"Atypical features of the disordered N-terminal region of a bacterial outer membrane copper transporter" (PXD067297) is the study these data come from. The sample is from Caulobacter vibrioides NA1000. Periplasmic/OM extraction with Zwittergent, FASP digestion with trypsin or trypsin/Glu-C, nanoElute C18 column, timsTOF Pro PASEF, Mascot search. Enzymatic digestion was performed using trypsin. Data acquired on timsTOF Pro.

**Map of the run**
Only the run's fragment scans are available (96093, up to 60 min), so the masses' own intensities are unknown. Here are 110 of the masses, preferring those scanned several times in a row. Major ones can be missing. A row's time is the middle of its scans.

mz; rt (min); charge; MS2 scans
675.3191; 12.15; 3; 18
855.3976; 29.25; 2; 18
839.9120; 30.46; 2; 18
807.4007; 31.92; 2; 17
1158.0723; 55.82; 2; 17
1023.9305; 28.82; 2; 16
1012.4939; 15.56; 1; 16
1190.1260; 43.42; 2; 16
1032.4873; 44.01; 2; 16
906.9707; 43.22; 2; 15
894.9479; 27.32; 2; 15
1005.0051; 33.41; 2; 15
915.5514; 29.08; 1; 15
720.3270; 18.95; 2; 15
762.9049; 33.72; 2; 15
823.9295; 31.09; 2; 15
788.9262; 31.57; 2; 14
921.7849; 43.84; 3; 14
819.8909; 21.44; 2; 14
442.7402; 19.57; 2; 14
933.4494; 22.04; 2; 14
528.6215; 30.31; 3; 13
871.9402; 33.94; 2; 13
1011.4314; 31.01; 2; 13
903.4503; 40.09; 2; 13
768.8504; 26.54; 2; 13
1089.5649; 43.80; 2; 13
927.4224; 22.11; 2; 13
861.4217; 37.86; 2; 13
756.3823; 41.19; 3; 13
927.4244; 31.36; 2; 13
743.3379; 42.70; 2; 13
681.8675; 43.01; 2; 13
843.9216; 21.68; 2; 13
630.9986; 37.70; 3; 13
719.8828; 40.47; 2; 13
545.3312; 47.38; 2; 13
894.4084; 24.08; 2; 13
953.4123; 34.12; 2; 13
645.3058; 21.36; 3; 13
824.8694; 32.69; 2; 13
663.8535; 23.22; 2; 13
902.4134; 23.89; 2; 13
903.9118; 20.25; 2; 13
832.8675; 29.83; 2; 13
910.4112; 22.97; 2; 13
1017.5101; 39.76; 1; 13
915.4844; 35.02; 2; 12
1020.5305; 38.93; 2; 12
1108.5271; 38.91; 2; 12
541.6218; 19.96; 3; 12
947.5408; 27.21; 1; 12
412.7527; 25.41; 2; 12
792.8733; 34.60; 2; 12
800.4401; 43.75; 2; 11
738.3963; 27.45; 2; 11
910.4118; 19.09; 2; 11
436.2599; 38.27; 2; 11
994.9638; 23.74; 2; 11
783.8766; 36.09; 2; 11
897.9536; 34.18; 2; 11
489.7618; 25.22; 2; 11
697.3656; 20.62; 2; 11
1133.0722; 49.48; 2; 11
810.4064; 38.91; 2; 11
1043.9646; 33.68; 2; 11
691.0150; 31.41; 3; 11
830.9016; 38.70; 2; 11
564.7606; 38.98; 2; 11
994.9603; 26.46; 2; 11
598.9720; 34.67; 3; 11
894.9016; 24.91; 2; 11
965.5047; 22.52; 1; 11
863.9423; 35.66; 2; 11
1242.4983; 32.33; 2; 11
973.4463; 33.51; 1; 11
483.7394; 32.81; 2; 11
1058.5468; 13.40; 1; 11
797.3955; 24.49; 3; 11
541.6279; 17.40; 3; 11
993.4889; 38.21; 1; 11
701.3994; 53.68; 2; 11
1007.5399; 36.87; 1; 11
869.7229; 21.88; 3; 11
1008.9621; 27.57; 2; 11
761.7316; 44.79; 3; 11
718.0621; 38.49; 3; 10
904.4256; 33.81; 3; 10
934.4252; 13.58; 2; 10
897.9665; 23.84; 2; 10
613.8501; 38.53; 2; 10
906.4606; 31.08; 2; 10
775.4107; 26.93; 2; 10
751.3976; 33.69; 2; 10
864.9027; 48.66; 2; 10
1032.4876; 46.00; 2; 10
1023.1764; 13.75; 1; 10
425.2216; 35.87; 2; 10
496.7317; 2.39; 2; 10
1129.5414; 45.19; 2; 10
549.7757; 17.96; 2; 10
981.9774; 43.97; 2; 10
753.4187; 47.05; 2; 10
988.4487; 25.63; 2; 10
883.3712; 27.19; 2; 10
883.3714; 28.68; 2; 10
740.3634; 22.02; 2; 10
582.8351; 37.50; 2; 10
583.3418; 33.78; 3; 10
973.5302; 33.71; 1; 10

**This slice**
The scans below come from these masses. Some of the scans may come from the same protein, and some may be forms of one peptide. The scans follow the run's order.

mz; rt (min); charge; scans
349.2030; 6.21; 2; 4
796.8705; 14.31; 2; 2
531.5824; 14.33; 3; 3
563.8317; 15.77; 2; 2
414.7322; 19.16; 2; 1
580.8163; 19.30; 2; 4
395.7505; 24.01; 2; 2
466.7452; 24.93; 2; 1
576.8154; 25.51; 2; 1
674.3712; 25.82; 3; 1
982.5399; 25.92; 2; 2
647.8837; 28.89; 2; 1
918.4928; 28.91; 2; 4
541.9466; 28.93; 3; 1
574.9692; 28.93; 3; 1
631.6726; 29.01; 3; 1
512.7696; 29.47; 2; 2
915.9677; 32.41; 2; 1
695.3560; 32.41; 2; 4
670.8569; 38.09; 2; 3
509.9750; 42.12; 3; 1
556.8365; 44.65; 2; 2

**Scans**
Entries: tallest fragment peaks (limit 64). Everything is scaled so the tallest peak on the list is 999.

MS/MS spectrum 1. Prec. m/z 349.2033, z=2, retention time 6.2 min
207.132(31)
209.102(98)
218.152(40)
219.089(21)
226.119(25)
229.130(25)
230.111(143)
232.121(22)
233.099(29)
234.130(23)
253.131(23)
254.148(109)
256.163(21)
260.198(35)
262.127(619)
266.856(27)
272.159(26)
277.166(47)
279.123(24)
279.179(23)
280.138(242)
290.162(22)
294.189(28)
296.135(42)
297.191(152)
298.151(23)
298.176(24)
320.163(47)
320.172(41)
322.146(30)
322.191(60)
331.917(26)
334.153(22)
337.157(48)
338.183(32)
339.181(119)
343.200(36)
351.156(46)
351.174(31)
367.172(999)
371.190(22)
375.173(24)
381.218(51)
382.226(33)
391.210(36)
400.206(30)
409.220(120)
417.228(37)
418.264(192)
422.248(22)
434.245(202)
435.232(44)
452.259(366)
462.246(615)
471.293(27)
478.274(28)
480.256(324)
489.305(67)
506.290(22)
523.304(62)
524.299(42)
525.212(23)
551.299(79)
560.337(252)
Fragment annotation:
- 218.152: y2
- 418.264: y4
- 489.305: y5
- 560.337: y6
- 209.102: b2
- 280.138: b3
- 367.172: b4
- 480.256: b5
- 551.299: b6
- 471.293: y5-H2O
- 272.159: y6-NH3^2+
- 262.127: b3-H2O
- 462.246: b5-H2O
- 452.259: a5
- 230.111: AAS internal
- 343.200: AASL internal
Leading candidate: HAASLAK
Confidence: 99%

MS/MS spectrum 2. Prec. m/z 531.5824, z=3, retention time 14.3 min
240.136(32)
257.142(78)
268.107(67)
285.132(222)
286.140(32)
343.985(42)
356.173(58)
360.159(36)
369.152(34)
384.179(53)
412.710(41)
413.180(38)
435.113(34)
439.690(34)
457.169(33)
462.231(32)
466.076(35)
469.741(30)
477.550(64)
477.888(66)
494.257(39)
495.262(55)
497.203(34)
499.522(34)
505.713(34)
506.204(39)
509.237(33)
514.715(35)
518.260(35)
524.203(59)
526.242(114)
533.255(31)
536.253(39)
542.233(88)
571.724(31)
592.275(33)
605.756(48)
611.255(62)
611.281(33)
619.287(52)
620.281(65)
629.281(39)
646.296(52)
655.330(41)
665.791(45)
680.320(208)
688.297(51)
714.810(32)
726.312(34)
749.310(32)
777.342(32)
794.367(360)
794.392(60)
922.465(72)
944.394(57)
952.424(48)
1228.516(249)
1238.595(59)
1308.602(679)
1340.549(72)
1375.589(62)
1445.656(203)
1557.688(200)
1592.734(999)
Fragment annotation:
- 494.257: y4
- 680.320: y6
- 794.367: y7
- 922.465: y8
- 619.287: y11^2+
- 1308.602: y12
- 1445.656: y13
- 285.132: b2
- 356.173: b3
- 542.233: b5
- 514.715: b9^2+
- 1228.516: b11
- 1375.589: b12
- 688.297: b12^2+
- 777.342: y7-NH3
- 646.296: y12-NH3^2+
- 505.713: b9-H2O^2+
- 506.204: b9-NH3^2+
- 605.756: b11-H2O^2+
- 714.810: b13-H2O^2+
- 257.142: a2
- 1592.734: prec
Leading candidate: FHAGEEKNDAEFAK
Confidence: 99%

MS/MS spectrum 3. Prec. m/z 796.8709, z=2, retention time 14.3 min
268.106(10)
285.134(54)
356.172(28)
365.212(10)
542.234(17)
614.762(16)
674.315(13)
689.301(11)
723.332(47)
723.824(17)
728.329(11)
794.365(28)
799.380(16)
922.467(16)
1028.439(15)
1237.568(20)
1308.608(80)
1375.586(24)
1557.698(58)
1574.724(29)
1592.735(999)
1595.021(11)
Same neutral mass as scan 2, in a different charge state and at about the same time. The peaks in common include that scan's b2, b3, b5, b12, y7, y8 and y12.
Fragment annotation:
- 365.212: y3
- 794.365: y7
- 922.467: y8
- 1237.568: y11
- 1308.608: y12
- 723.332: y13^2+
- 285.134: b2
- 356.172: b3
- 542.234: b5
- 799.380: b7
- 1028.439: b9
- 614.762: b11^2+
- 1375.586: b12
- 723.824: b13^2+
- 1592.735: prec
Leading candidate: FHAGEEKNDAEFAK
Confidence: 99%

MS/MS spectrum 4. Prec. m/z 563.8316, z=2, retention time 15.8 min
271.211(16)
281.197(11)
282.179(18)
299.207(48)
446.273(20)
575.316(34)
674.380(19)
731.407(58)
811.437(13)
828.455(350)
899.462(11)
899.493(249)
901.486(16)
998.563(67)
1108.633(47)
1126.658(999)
Fragment annotation:
- 446.273: y4
- 575.316: y5
- 674.380: y6
- 731.407: y7
- 828.455: y8
- 899.493: y9
- 998.563: y10
- 299.207: b3
- 811.437: y8-NH3
- 281.197: b3-H2O
- 282.179: b3-NH3
- 271.211: a3
- 1126.658: prec
Leading candidate: KVAPGVETAVR
Confidence: 99%

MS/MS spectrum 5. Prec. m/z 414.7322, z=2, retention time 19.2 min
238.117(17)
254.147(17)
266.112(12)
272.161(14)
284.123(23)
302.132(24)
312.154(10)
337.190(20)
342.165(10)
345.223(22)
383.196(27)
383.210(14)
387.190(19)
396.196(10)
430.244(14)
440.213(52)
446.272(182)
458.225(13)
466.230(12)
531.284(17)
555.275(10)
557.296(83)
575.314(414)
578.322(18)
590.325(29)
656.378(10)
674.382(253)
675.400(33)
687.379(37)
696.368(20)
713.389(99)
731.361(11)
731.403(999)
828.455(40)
Relative to scan 4, this peptide measures about 298.20 Da lighter. Recurring here: that scan's y4, y5, y6 and y7.
Fragment annotation:
- 345.223: y3
- 446.272: y4
- 575.314: y5
- 674.382: y6
- 731.403: y7
- 254.147: b3
- 383.196: b4
- 555.275: b6
- 557.296: y5-H2O
- 656.378: y6-H2O
- 713.389: y7-H2O
- 466.230: b5-H2O
- 828.455: prec
- 272.161: TAV internal
- 284.123: ETA-H2O internal
- 302.132: ETA internal
Leading candidate: PGVETAVR
Confidence: 99%

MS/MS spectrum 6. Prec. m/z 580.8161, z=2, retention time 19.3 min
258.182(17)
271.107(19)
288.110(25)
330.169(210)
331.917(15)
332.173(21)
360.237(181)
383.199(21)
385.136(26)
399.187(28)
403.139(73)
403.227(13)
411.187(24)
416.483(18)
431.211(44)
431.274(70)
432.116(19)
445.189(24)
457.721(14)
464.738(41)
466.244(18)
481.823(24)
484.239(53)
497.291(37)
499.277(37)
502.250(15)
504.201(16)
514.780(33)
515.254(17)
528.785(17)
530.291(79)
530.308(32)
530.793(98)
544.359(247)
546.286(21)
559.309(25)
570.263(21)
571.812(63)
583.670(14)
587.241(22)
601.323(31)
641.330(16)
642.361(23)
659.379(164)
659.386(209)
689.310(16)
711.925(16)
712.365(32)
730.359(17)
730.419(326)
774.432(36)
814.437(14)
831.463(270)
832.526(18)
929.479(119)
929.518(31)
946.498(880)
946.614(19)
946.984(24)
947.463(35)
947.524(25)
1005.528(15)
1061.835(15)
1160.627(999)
Fragment annotation:
- 360.237: y3
- 431.274: y4
- 544.359: y5
- 659.386: y6
- 730.419: y7
- 831.463: y8
- 946.498: y9
- 530.291: y10^2+
- 330.169: b3
- 431.211: b4
- 502.250: b5
- 730.359: b7
- 642.361: y6-NH3
- 814.437: y8-NH3
- 929.479: y9-NH3
- 464.738: y9-H2O^2+
- 484.239: b5-H2O
- 712.365: b7-H2O
- 571.812: prec-H2O^2+
- 1160.627: prec
- 530.793: y10^2+ isotope
Leading candidate: TLDTADLAGKR
Confidence: 99%

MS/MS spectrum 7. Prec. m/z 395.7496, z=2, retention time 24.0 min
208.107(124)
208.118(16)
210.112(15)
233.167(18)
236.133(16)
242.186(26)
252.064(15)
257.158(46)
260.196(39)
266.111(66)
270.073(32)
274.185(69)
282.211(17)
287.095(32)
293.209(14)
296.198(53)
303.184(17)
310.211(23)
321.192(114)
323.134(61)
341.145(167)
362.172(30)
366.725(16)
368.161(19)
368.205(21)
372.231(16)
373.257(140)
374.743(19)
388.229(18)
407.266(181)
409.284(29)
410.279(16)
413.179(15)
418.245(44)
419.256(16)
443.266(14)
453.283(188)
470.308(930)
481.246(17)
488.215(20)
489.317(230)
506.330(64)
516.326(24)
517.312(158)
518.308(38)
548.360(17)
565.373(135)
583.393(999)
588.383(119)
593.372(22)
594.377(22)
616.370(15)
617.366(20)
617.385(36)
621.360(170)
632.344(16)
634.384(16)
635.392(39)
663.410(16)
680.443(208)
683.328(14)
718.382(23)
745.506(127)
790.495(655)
Fragment annotation: no assignments
Leading candidate: unidentified

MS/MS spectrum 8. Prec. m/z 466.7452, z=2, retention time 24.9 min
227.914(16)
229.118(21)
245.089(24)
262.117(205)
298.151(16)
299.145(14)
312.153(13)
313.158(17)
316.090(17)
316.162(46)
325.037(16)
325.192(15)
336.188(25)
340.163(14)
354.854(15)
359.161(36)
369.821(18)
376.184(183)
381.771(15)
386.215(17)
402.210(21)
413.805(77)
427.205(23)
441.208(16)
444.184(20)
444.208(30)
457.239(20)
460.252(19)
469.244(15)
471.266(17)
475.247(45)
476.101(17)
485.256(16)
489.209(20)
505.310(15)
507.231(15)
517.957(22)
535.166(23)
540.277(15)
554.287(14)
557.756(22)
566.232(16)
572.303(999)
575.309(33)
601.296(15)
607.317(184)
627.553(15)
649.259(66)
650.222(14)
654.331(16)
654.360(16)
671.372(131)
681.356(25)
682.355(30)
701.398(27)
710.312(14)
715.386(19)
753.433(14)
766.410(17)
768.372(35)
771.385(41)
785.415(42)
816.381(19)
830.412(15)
Fragment annotation:
- 376.184: y4
- 475.247: y5
- 572.303: y6
- 671.372: y7
- 336.188: y7^2+
- 785.415: y8
- 262.117: b2
- 359.161: y4-NH3
- 457.239: y5-H2O
- 554.287: y6-H2O
- 245.089: b2-NH3
- 441.208: b4-NH3
- 540.277: b5-NH3
- 654.331: b6-H2O
- 768.372: b8-H2O
- 312.153: PVD internal
Leading candidate: FNVPVDGGK
Confidence: 99%

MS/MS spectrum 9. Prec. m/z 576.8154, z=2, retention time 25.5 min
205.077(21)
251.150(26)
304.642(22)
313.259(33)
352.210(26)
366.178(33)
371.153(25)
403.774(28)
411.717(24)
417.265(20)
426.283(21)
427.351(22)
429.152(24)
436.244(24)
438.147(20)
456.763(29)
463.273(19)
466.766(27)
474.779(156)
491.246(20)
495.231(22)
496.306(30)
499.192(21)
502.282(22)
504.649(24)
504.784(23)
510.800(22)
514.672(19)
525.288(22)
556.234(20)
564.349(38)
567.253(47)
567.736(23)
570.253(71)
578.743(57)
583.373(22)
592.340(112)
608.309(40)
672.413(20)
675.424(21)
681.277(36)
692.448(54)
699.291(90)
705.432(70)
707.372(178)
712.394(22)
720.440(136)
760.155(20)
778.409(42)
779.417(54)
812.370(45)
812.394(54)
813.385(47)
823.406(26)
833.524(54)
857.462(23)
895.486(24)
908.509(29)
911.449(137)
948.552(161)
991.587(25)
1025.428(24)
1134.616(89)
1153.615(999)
Fragment annotation:
- 570.253: y5
- 699.291: y6
- 812.370: y7
- 911.449: y8
- 720.440: b6
- 833.524: b7
- 417.265: b7^2+
- 948.552: b8
- 474.779: b8^2+
- 681.277: y6-H2O
- 352.210: b6-NH3^2+
- 313.259: a3
- 692.448: a6
- 366.178: HLD internal
Leading candidate: KIVIEHLDAD
Confidence: 99%

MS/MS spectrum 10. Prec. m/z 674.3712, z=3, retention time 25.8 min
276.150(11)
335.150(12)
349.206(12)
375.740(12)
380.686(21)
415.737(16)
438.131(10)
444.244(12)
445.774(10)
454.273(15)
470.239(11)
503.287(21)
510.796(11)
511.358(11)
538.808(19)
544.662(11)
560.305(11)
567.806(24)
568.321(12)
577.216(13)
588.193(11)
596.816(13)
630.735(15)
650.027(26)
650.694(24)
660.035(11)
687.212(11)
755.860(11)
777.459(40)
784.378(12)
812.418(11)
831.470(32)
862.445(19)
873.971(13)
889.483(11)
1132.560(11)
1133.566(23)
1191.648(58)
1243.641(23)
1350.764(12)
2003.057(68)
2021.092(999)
Fragment annotation:
- 415.737: y7^2+
- 755.860: y13^2+
- 812.418: y14^2+
- 511.358: b4
- 777.459: b6
- 445.774: b7^2+
- 503.287: b8^2+
- 538.808: b9^2+
- 1191.648: b10
- 2021.092: prec
Leading candidate: K[+57.0215]IVIEHLDADPEKVTEK
Confidence: 35%
Other contenders: none of these [65%]

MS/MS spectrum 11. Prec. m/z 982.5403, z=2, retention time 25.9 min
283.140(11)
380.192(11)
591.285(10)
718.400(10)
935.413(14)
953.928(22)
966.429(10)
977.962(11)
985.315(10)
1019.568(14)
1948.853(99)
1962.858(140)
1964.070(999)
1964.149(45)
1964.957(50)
Fragment annotation:
- 1964.070: prec
Leading candidate: KIVIEHLDADPEKVTEK
Confidence: 60%
Other contenders: none of these [40%]

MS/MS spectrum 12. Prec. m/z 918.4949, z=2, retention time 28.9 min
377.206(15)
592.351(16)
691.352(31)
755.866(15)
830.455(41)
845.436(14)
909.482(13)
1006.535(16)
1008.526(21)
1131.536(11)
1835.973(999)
Fragment annotation:
- 377.206: y3
- 830.455: y7
- 1131.536: y10
- 691.352: y12^2+
- 755.866: y13^2+
- 592.351: b5
- 1006.535: b9
- 845.436: b15^2+
- 909.482: prec-H2O^2+
- 1835.973: prec
Leading candidate: IVIEHLDADPEKVTEK
Confidence: 90%

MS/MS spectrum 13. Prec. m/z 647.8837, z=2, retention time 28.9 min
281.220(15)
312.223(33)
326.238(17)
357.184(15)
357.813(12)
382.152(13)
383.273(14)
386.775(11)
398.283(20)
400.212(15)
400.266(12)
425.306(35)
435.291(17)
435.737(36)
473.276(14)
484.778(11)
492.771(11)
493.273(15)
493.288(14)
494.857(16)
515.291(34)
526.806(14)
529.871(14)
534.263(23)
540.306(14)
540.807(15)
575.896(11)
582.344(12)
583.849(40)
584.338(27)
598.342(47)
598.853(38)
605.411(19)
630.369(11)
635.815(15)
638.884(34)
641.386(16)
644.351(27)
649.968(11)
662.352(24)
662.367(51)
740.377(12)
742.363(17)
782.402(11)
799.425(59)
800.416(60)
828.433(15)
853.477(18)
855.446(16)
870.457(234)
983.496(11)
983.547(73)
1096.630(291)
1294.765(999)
Fragment annotation:
- 400.266: y3
- 515.291: y4
- 662.367: y5
- 799.425: y6
- 400.212: y6^2+
- 870.457: y7
- 435.737: y7^2+
- 983.547: y8
- 1096.630: y9
- 598.342: y10^2+
- 312.223: b3
- 425.306: b4
- 644.351: y5-H2O
- 782.402: y6-NH3
- 540.306: y9-NH3^2+
- 638.884: prec-H2O^2+
- 1294.765: prec
- 540.807: y9-NH3^2+ isotope
Leading candidate: VVLLAHFDRPK
Confidence: 99%

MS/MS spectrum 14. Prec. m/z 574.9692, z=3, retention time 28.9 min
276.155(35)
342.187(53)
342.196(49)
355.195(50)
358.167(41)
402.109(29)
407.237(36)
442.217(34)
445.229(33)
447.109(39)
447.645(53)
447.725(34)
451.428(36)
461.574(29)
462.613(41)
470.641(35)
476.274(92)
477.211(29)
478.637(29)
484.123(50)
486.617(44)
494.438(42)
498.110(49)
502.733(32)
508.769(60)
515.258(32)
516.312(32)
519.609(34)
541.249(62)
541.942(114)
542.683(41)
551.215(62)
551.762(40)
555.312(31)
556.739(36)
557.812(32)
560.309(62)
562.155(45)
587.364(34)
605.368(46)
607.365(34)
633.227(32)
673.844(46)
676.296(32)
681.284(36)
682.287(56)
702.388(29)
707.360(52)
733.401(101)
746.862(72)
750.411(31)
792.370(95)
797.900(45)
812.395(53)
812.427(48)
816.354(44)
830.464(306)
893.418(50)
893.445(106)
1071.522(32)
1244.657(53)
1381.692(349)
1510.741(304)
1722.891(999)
Fragment annotation:
- 276.155: y2
- 476.274: y4
- 733.401: y6
- 830.464: y7
- 508.769: y9^2+
- 1244.657: y11
- 1381.692: y12
- 1510.741: y13
- 812.427: y14^2+
- 342.196: b3
- 707.360: b6
- 893.445: b8
- 673.844: b12^2+
- 746.862: y13-H2O^2+
- 1722.891: prec
- 555.312: PEKVT internal
Leading candidate: VIEHLDADPEKVTEK
Confidence: 99%

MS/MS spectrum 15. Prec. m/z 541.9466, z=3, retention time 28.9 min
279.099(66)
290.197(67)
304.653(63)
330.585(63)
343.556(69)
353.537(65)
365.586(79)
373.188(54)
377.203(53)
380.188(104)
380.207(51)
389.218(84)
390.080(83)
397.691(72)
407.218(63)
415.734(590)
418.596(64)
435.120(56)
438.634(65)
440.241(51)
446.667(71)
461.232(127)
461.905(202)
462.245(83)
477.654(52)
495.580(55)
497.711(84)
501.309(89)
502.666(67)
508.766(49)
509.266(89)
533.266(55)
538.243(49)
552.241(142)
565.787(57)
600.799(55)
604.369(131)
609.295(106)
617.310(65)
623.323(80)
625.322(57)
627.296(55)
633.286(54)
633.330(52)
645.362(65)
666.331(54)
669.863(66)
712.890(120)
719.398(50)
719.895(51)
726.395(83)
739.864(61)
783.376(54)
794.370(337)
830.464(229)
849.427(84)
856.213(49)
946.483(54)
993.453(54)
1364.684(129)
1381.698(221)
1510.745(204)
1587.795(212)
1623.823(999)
Compared with scan 14, this peptide measures about 99.07 Da lighter. Shared peaks include scan 14's y7, y9^2+, y12 and y13. Moved by the same mass: scan 14's b8 to 794.370 (b7 here), y4 to 377.203 (y3 here).
Fragment annotation:
- 377.203: y3
- 604.369: y5
- 830.464: y7
- 415.734: y7^2+
- 508.766: y9^2+
- 1381.698: y12
- 1510.745: y13
- 380.188: b3
- 304.653: b5^2+
- 794.370: b7
- 397.691: b7^2+
- 407.218: y7-NH3^2+
- 1364.684: y12-NH3
- 565.787: b10-H2O^2+
- 666.331: b12-NH3^2+
- 1623.823: prec
Leading candidate: IEHLDADPEKVTEK
Confidence: 99%

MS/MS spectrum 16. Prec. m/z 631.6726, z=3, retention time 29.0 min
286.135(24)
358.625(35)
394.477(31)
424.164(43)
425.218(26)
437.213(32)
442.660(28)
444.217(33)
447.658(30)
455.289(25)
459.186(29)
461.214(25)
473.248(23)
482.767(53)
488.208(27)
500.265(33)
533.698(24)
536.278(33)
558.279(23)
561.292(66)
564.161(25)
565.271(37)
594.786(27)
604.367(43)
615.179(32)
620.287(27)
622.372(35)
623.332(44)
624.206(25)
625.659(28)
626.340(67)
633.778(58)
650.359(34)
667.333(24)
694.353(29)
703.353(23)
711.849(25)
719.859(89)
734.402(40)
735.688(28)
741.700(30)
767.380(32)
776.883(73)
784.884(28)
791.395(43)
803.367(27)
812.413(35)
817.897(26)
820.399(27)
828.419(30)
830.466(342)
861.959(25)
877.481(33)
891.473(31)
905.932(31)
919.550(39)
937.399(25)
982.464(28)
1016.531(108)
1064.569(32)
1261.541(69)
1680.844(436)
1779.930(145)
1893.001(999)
Compared with scan 14, the neutral mass is about 170.11 Da heavier. The peaks in common include that scan's y7. Moved by the same mass: scan 14's b6 to 877.481 (b7 here), y13 to 1680.844 (y14 here).
Fragment annotation:
- 604.367: y5
- 830.466: y7
- 473.248: y8^2+
- 1016.531: y9
- 719.859: y12^2+
- 1680.844: y14
- 1779.930: y15
- 455.289: b4
- 877.481: b7
- 1893.001: prec
- 437.213: IEH[+57.0215] internal
Leading candidate: IVIEH[+57.0215]LDADPEKVTEK
Confidence: 50%
Other contenders: [+57.0215]-IVIEHLDADPEKVTEK [10%]; IVIEHLD[+57.0215]ADPEKVTEK [10%]; none of these [30%]
Too few site-determining ions to place the modification firmly.

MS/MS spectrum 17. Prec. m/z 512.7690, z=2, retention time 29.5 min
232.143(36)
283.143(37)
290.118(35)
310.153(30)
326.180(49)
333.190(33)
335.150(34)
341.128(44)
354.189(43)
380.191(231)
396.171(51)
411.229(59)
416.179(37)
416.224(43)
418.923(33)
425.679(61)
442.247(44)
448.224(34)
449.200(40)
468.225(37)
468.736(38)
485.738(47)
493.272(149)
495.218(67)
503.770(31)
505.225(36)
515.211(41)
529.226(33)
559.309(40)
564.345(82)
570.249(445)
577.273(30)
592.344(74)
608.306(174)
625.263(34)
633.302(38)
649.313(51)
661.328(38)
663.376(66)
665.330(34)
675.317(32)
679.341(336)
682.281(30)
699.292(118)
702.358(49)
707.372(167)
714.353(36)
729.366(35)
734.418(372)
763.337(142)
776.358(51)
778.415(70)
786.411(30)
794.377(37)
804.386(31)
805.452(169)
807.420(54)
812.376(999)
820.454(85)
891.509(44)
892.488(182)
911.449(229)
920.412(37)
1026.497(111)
Relative to scan 9, the neutral mass is about 128.09 Da lighter. Shared peaks include scan 9's y5, y6, y7 and y8. Moved by the same mass: scan 9's b6 to 592.344 (b5 here), b8 to 820.454 (b7 here).
Fragment annotation:
- 570.249: y5
- 699.292: y6
- 812.376: y7
- 911.449: y8
- 592.344: b5
- 820.454: b7
- 564.345: a5
- 380.191: IEH internal
- 495.218: EHLD internal
Leading candidate: IVIEHLDAD
Confidence: 95%

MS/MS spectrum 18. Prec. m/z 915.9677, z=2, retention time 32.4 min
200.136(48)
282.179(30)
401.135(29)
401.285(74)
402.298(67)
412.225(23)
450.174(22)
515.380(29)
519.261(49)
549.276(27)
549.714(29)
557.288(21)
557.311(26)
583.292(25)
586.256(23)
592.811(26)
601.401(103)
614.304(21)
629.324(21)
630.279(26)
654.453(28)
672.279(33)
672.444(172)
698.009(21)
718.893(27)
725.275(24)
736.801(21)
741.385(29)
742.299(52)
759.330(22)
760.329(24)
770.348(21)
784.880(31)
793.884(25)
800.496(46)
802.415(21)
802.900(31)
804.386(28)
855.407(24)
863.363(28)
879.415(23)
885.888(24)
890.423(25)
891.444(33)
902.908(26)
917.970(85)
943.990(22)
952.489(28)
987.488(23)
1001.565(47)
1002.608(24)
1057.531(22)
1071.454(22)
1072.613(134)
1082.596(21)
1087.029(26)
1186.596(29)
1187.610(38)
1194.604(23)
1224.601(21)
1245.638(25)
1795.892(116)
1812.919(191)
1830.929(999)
Fragment annotation:
- 401.285: y3
- 601.401: y5
- 672.444: y6
- 800.496: y7
- 1001.565: y9
- 1072.613: y10
- 802.415: y15^2+
- 630.279: b6
- 759.330: b7
- 592.811: y11-NH3^2+
- 793.884: y15-NH3^2+
- 742.299: b7-NH3
- 200.136: a2
- 1830.929: prec
Leading candidate: QVSSNNEASNQASLLLR
Confidence: 99%

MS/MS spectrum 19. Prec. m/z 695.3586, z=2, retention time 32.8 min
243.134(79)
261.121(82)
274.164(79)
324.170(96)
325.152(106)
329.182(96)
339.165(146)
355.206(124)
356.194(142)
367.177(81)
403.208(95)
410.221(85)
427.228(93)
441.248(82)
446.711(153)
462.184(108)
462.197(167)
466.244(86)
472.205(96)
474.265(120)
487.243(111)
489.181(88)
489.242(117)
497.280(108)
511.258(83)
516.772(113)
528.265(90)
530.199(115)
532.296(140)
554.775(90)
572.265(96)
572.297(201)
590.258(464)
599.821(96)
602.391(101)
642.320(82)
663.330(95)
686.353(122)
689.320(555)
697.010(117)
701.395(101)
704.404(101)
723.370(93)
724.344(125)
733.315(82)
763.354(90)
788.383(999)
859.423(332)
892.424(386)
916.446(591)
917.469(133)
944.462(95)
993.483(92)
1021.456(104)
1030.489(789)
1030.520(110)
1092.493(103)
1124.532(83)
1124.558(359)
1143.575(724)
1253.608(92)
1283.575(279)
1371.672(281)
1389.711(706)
Fragment annotation: no assignments
Leading candidate: no peptide assigned

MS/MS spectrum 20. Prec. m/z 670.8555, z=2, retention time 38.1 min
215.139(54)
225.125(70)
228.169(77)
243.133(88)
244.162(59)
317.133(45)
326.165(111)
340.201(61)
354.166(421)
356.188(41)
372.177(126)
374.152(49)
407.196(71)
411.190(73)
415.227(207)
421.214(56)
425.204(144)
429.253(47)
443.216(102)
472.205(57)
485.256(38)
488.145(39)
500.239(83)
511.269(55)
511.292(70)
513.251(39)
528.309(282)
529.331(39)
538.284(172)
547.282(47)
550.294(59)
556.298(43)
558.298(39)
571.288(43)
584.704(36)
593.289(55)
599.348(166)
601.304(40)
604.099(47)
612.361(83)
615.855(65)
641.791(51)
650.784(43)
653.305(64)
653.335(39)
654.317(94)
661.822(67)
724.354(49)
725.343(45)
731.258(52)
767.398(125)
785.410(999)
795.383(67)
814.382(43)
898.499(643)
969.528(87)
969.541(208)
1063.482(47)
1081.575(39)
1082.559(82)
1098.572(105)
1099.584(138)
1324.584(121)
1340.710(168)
Fragment annotation:
- 244.162: y2
- 415.227: y4
- 528.309: y5
- 599.348: y6
- 785.410: y8
- 898.499: y9
- 969.541: y10
- 1098.572: y11
- 243.133: b2
- 372.177: b3
- 443.216: b4
- 556.298: b5
- 511.292: y5-NH3
- 767.398: y8-H2O
- 225.125: b2-H2O
- 354.166: b3-H2O
- 425.204: b4-H2O
- 538.284: b5-H2O
- 653.305: b6-H2O
- 724.354: b7-H2O
- 795.383: b8-H2O
- 215.139: a2
- 356.188: ALGN internal
- 1099.584: y11 isotope
Leading candidate: ELEALDAALGNPK
Confidence: 99%

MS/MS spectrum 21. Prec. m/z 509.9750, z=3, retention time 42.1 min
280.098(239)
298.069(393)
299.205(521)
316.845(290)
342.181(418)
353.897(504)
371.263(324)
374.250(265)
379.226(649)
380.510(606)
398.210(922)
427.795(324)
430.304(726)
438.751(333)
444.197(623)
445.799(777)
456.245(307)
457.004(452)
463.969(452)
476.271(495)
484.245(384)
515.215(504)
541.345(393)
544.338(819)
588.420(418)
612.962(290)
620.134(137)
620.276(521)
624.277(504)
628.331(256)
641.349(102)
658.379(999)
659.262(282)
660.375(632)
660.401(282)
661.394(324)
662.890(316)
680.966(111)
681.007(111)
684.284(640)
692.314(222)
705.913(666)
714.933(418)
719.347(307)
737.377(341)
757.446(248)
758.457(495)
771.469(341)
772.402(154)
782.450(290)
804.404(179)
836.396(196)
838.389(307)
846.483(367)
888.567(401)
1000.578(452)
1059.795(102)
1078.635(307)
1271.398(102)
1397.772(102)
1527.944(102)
Fragment annotation:
- 430.304: y4
- 544.338: y5
- 658.379: y6
- 771.469: y7
- 714.933: y13^2+
- 757.446: b7
- 379.226: b7^2+
- 299.205: y3-H2O
- 641.349: y6-NH3
- 662.890: y12-NH3^2+
- 705.913: y13-H2O^2+
- 456.245: DLLN internal
Leading candidate: VSTKLDLLNNLVAK
Confidence: 90%

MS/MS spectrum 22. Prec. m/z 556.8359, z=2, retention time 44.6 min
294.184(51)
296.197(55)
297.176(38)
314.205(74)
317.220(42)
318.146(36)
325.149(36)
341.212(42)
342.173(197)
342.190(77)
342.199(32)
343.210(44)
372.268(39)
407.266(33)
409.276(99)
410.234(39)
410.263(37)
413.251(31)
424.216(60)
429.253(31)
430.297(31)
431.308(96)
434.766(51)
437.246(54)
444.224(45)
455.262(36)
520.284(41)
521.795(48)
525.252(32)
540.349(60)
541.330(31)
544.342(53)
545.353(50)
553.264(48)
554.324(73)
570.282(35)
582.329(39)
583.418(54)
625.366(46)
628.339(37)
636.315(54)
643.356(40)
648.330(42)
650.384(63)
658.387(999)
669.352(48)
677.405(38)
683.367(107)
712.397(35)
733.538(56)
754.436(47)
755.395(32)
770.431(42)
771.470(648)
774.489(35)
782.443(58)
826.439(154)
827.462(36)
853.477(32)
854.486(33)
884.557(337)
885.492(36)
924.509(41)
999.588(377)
Against scan 21, this peptide measures about 415.25 Da lighter. Shared peaks include that scan's y4, y5, y6 and y7. Moved by the same mass: that scan's b7 to 342.199 (b3 here).
Fragment annotation:
- 317.220: y3
- 430.297: y4
- 544.342: y5
- 658.387: y6
- 771.470: y7
- 884.557: y8
- 999.588: y9
- 342.199: b3
- 683.367: b6
- 754.436: y7-NH3
- 314.205: a3
- 455.262: LLNN internal
Leading candidate: LDLLNNLVAK
Confidence: 99%

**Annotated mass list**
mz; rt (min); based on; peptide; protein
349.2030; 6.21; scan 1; HAASLAK; pgk
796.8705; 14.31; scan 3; FHAGEEKNDAEFAK; pgk
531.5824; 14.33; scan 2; FHAGEEKNDAEFAK; pgk
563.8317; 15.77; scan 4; KVAPGVETAVR; pgk
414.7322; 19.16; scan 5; PGVETAVR; pgk
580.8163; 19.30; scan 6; TLDTADLAGKR; pgk
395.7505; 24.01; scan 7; unlabelled; -
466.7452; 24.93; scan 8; FNVPVDGGK; pgk
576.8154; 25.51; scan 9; KIVIEHLDAD; acpP
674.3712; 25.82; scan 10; K[+57.0215]IVIEHLDADPEKVTEK (only a guess); acpP, if the peptide is right
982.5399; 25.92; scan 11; KIVIEHLDADPEKVTEK (uncertain); acpP, if the peptide is right
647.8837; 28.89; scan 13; VVLLAHFDRPK; pgk
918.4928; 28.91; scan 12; IVIEHLDADPEKVTEK; acpP
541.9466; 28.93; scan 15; IEHLDADPEKVTEK; acpP
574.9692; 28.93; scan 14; VIEHLDADPEKVTEK; acpP
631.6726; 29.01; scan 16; IVIEH[+57.0215]LDADPEKVTEK (uncertain); acpP, if the peptide is right
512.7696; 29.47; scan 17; IVIEHLDAD; acpP
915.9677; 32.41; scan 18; QVSSNNEASNQASLLLR; Lipoprotein (A0A0H3C5B8)
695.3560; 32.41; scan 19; unlabelled; -
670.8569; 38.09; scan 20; ELEALDAALGNPK; pgk
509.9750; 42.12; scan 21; VSTKLDLLNNLVAK; pgk
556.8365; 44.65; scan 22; LDLLNNLVAK; pgk

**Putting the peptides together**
- Scans 1, 2, 3, 4, 5, 6, 8, 13, 20, 21 and 22: 10 peptides of Phosphoglycerate kinase (pgk, B8H4J9). These scans cover residues 5-15, 22-30, 54-64, 119-132, 174-186, 198-211, 271-281 and 337-343 of its 396 residues.
- Scans 9, 12, 14, 15 and 17: 5 peptides of Acyl carrier protein (acpP, B8GVP4). These scans cover residues 10-26 of its 78 residues. Scans 10, 11 and 16 may belong here too.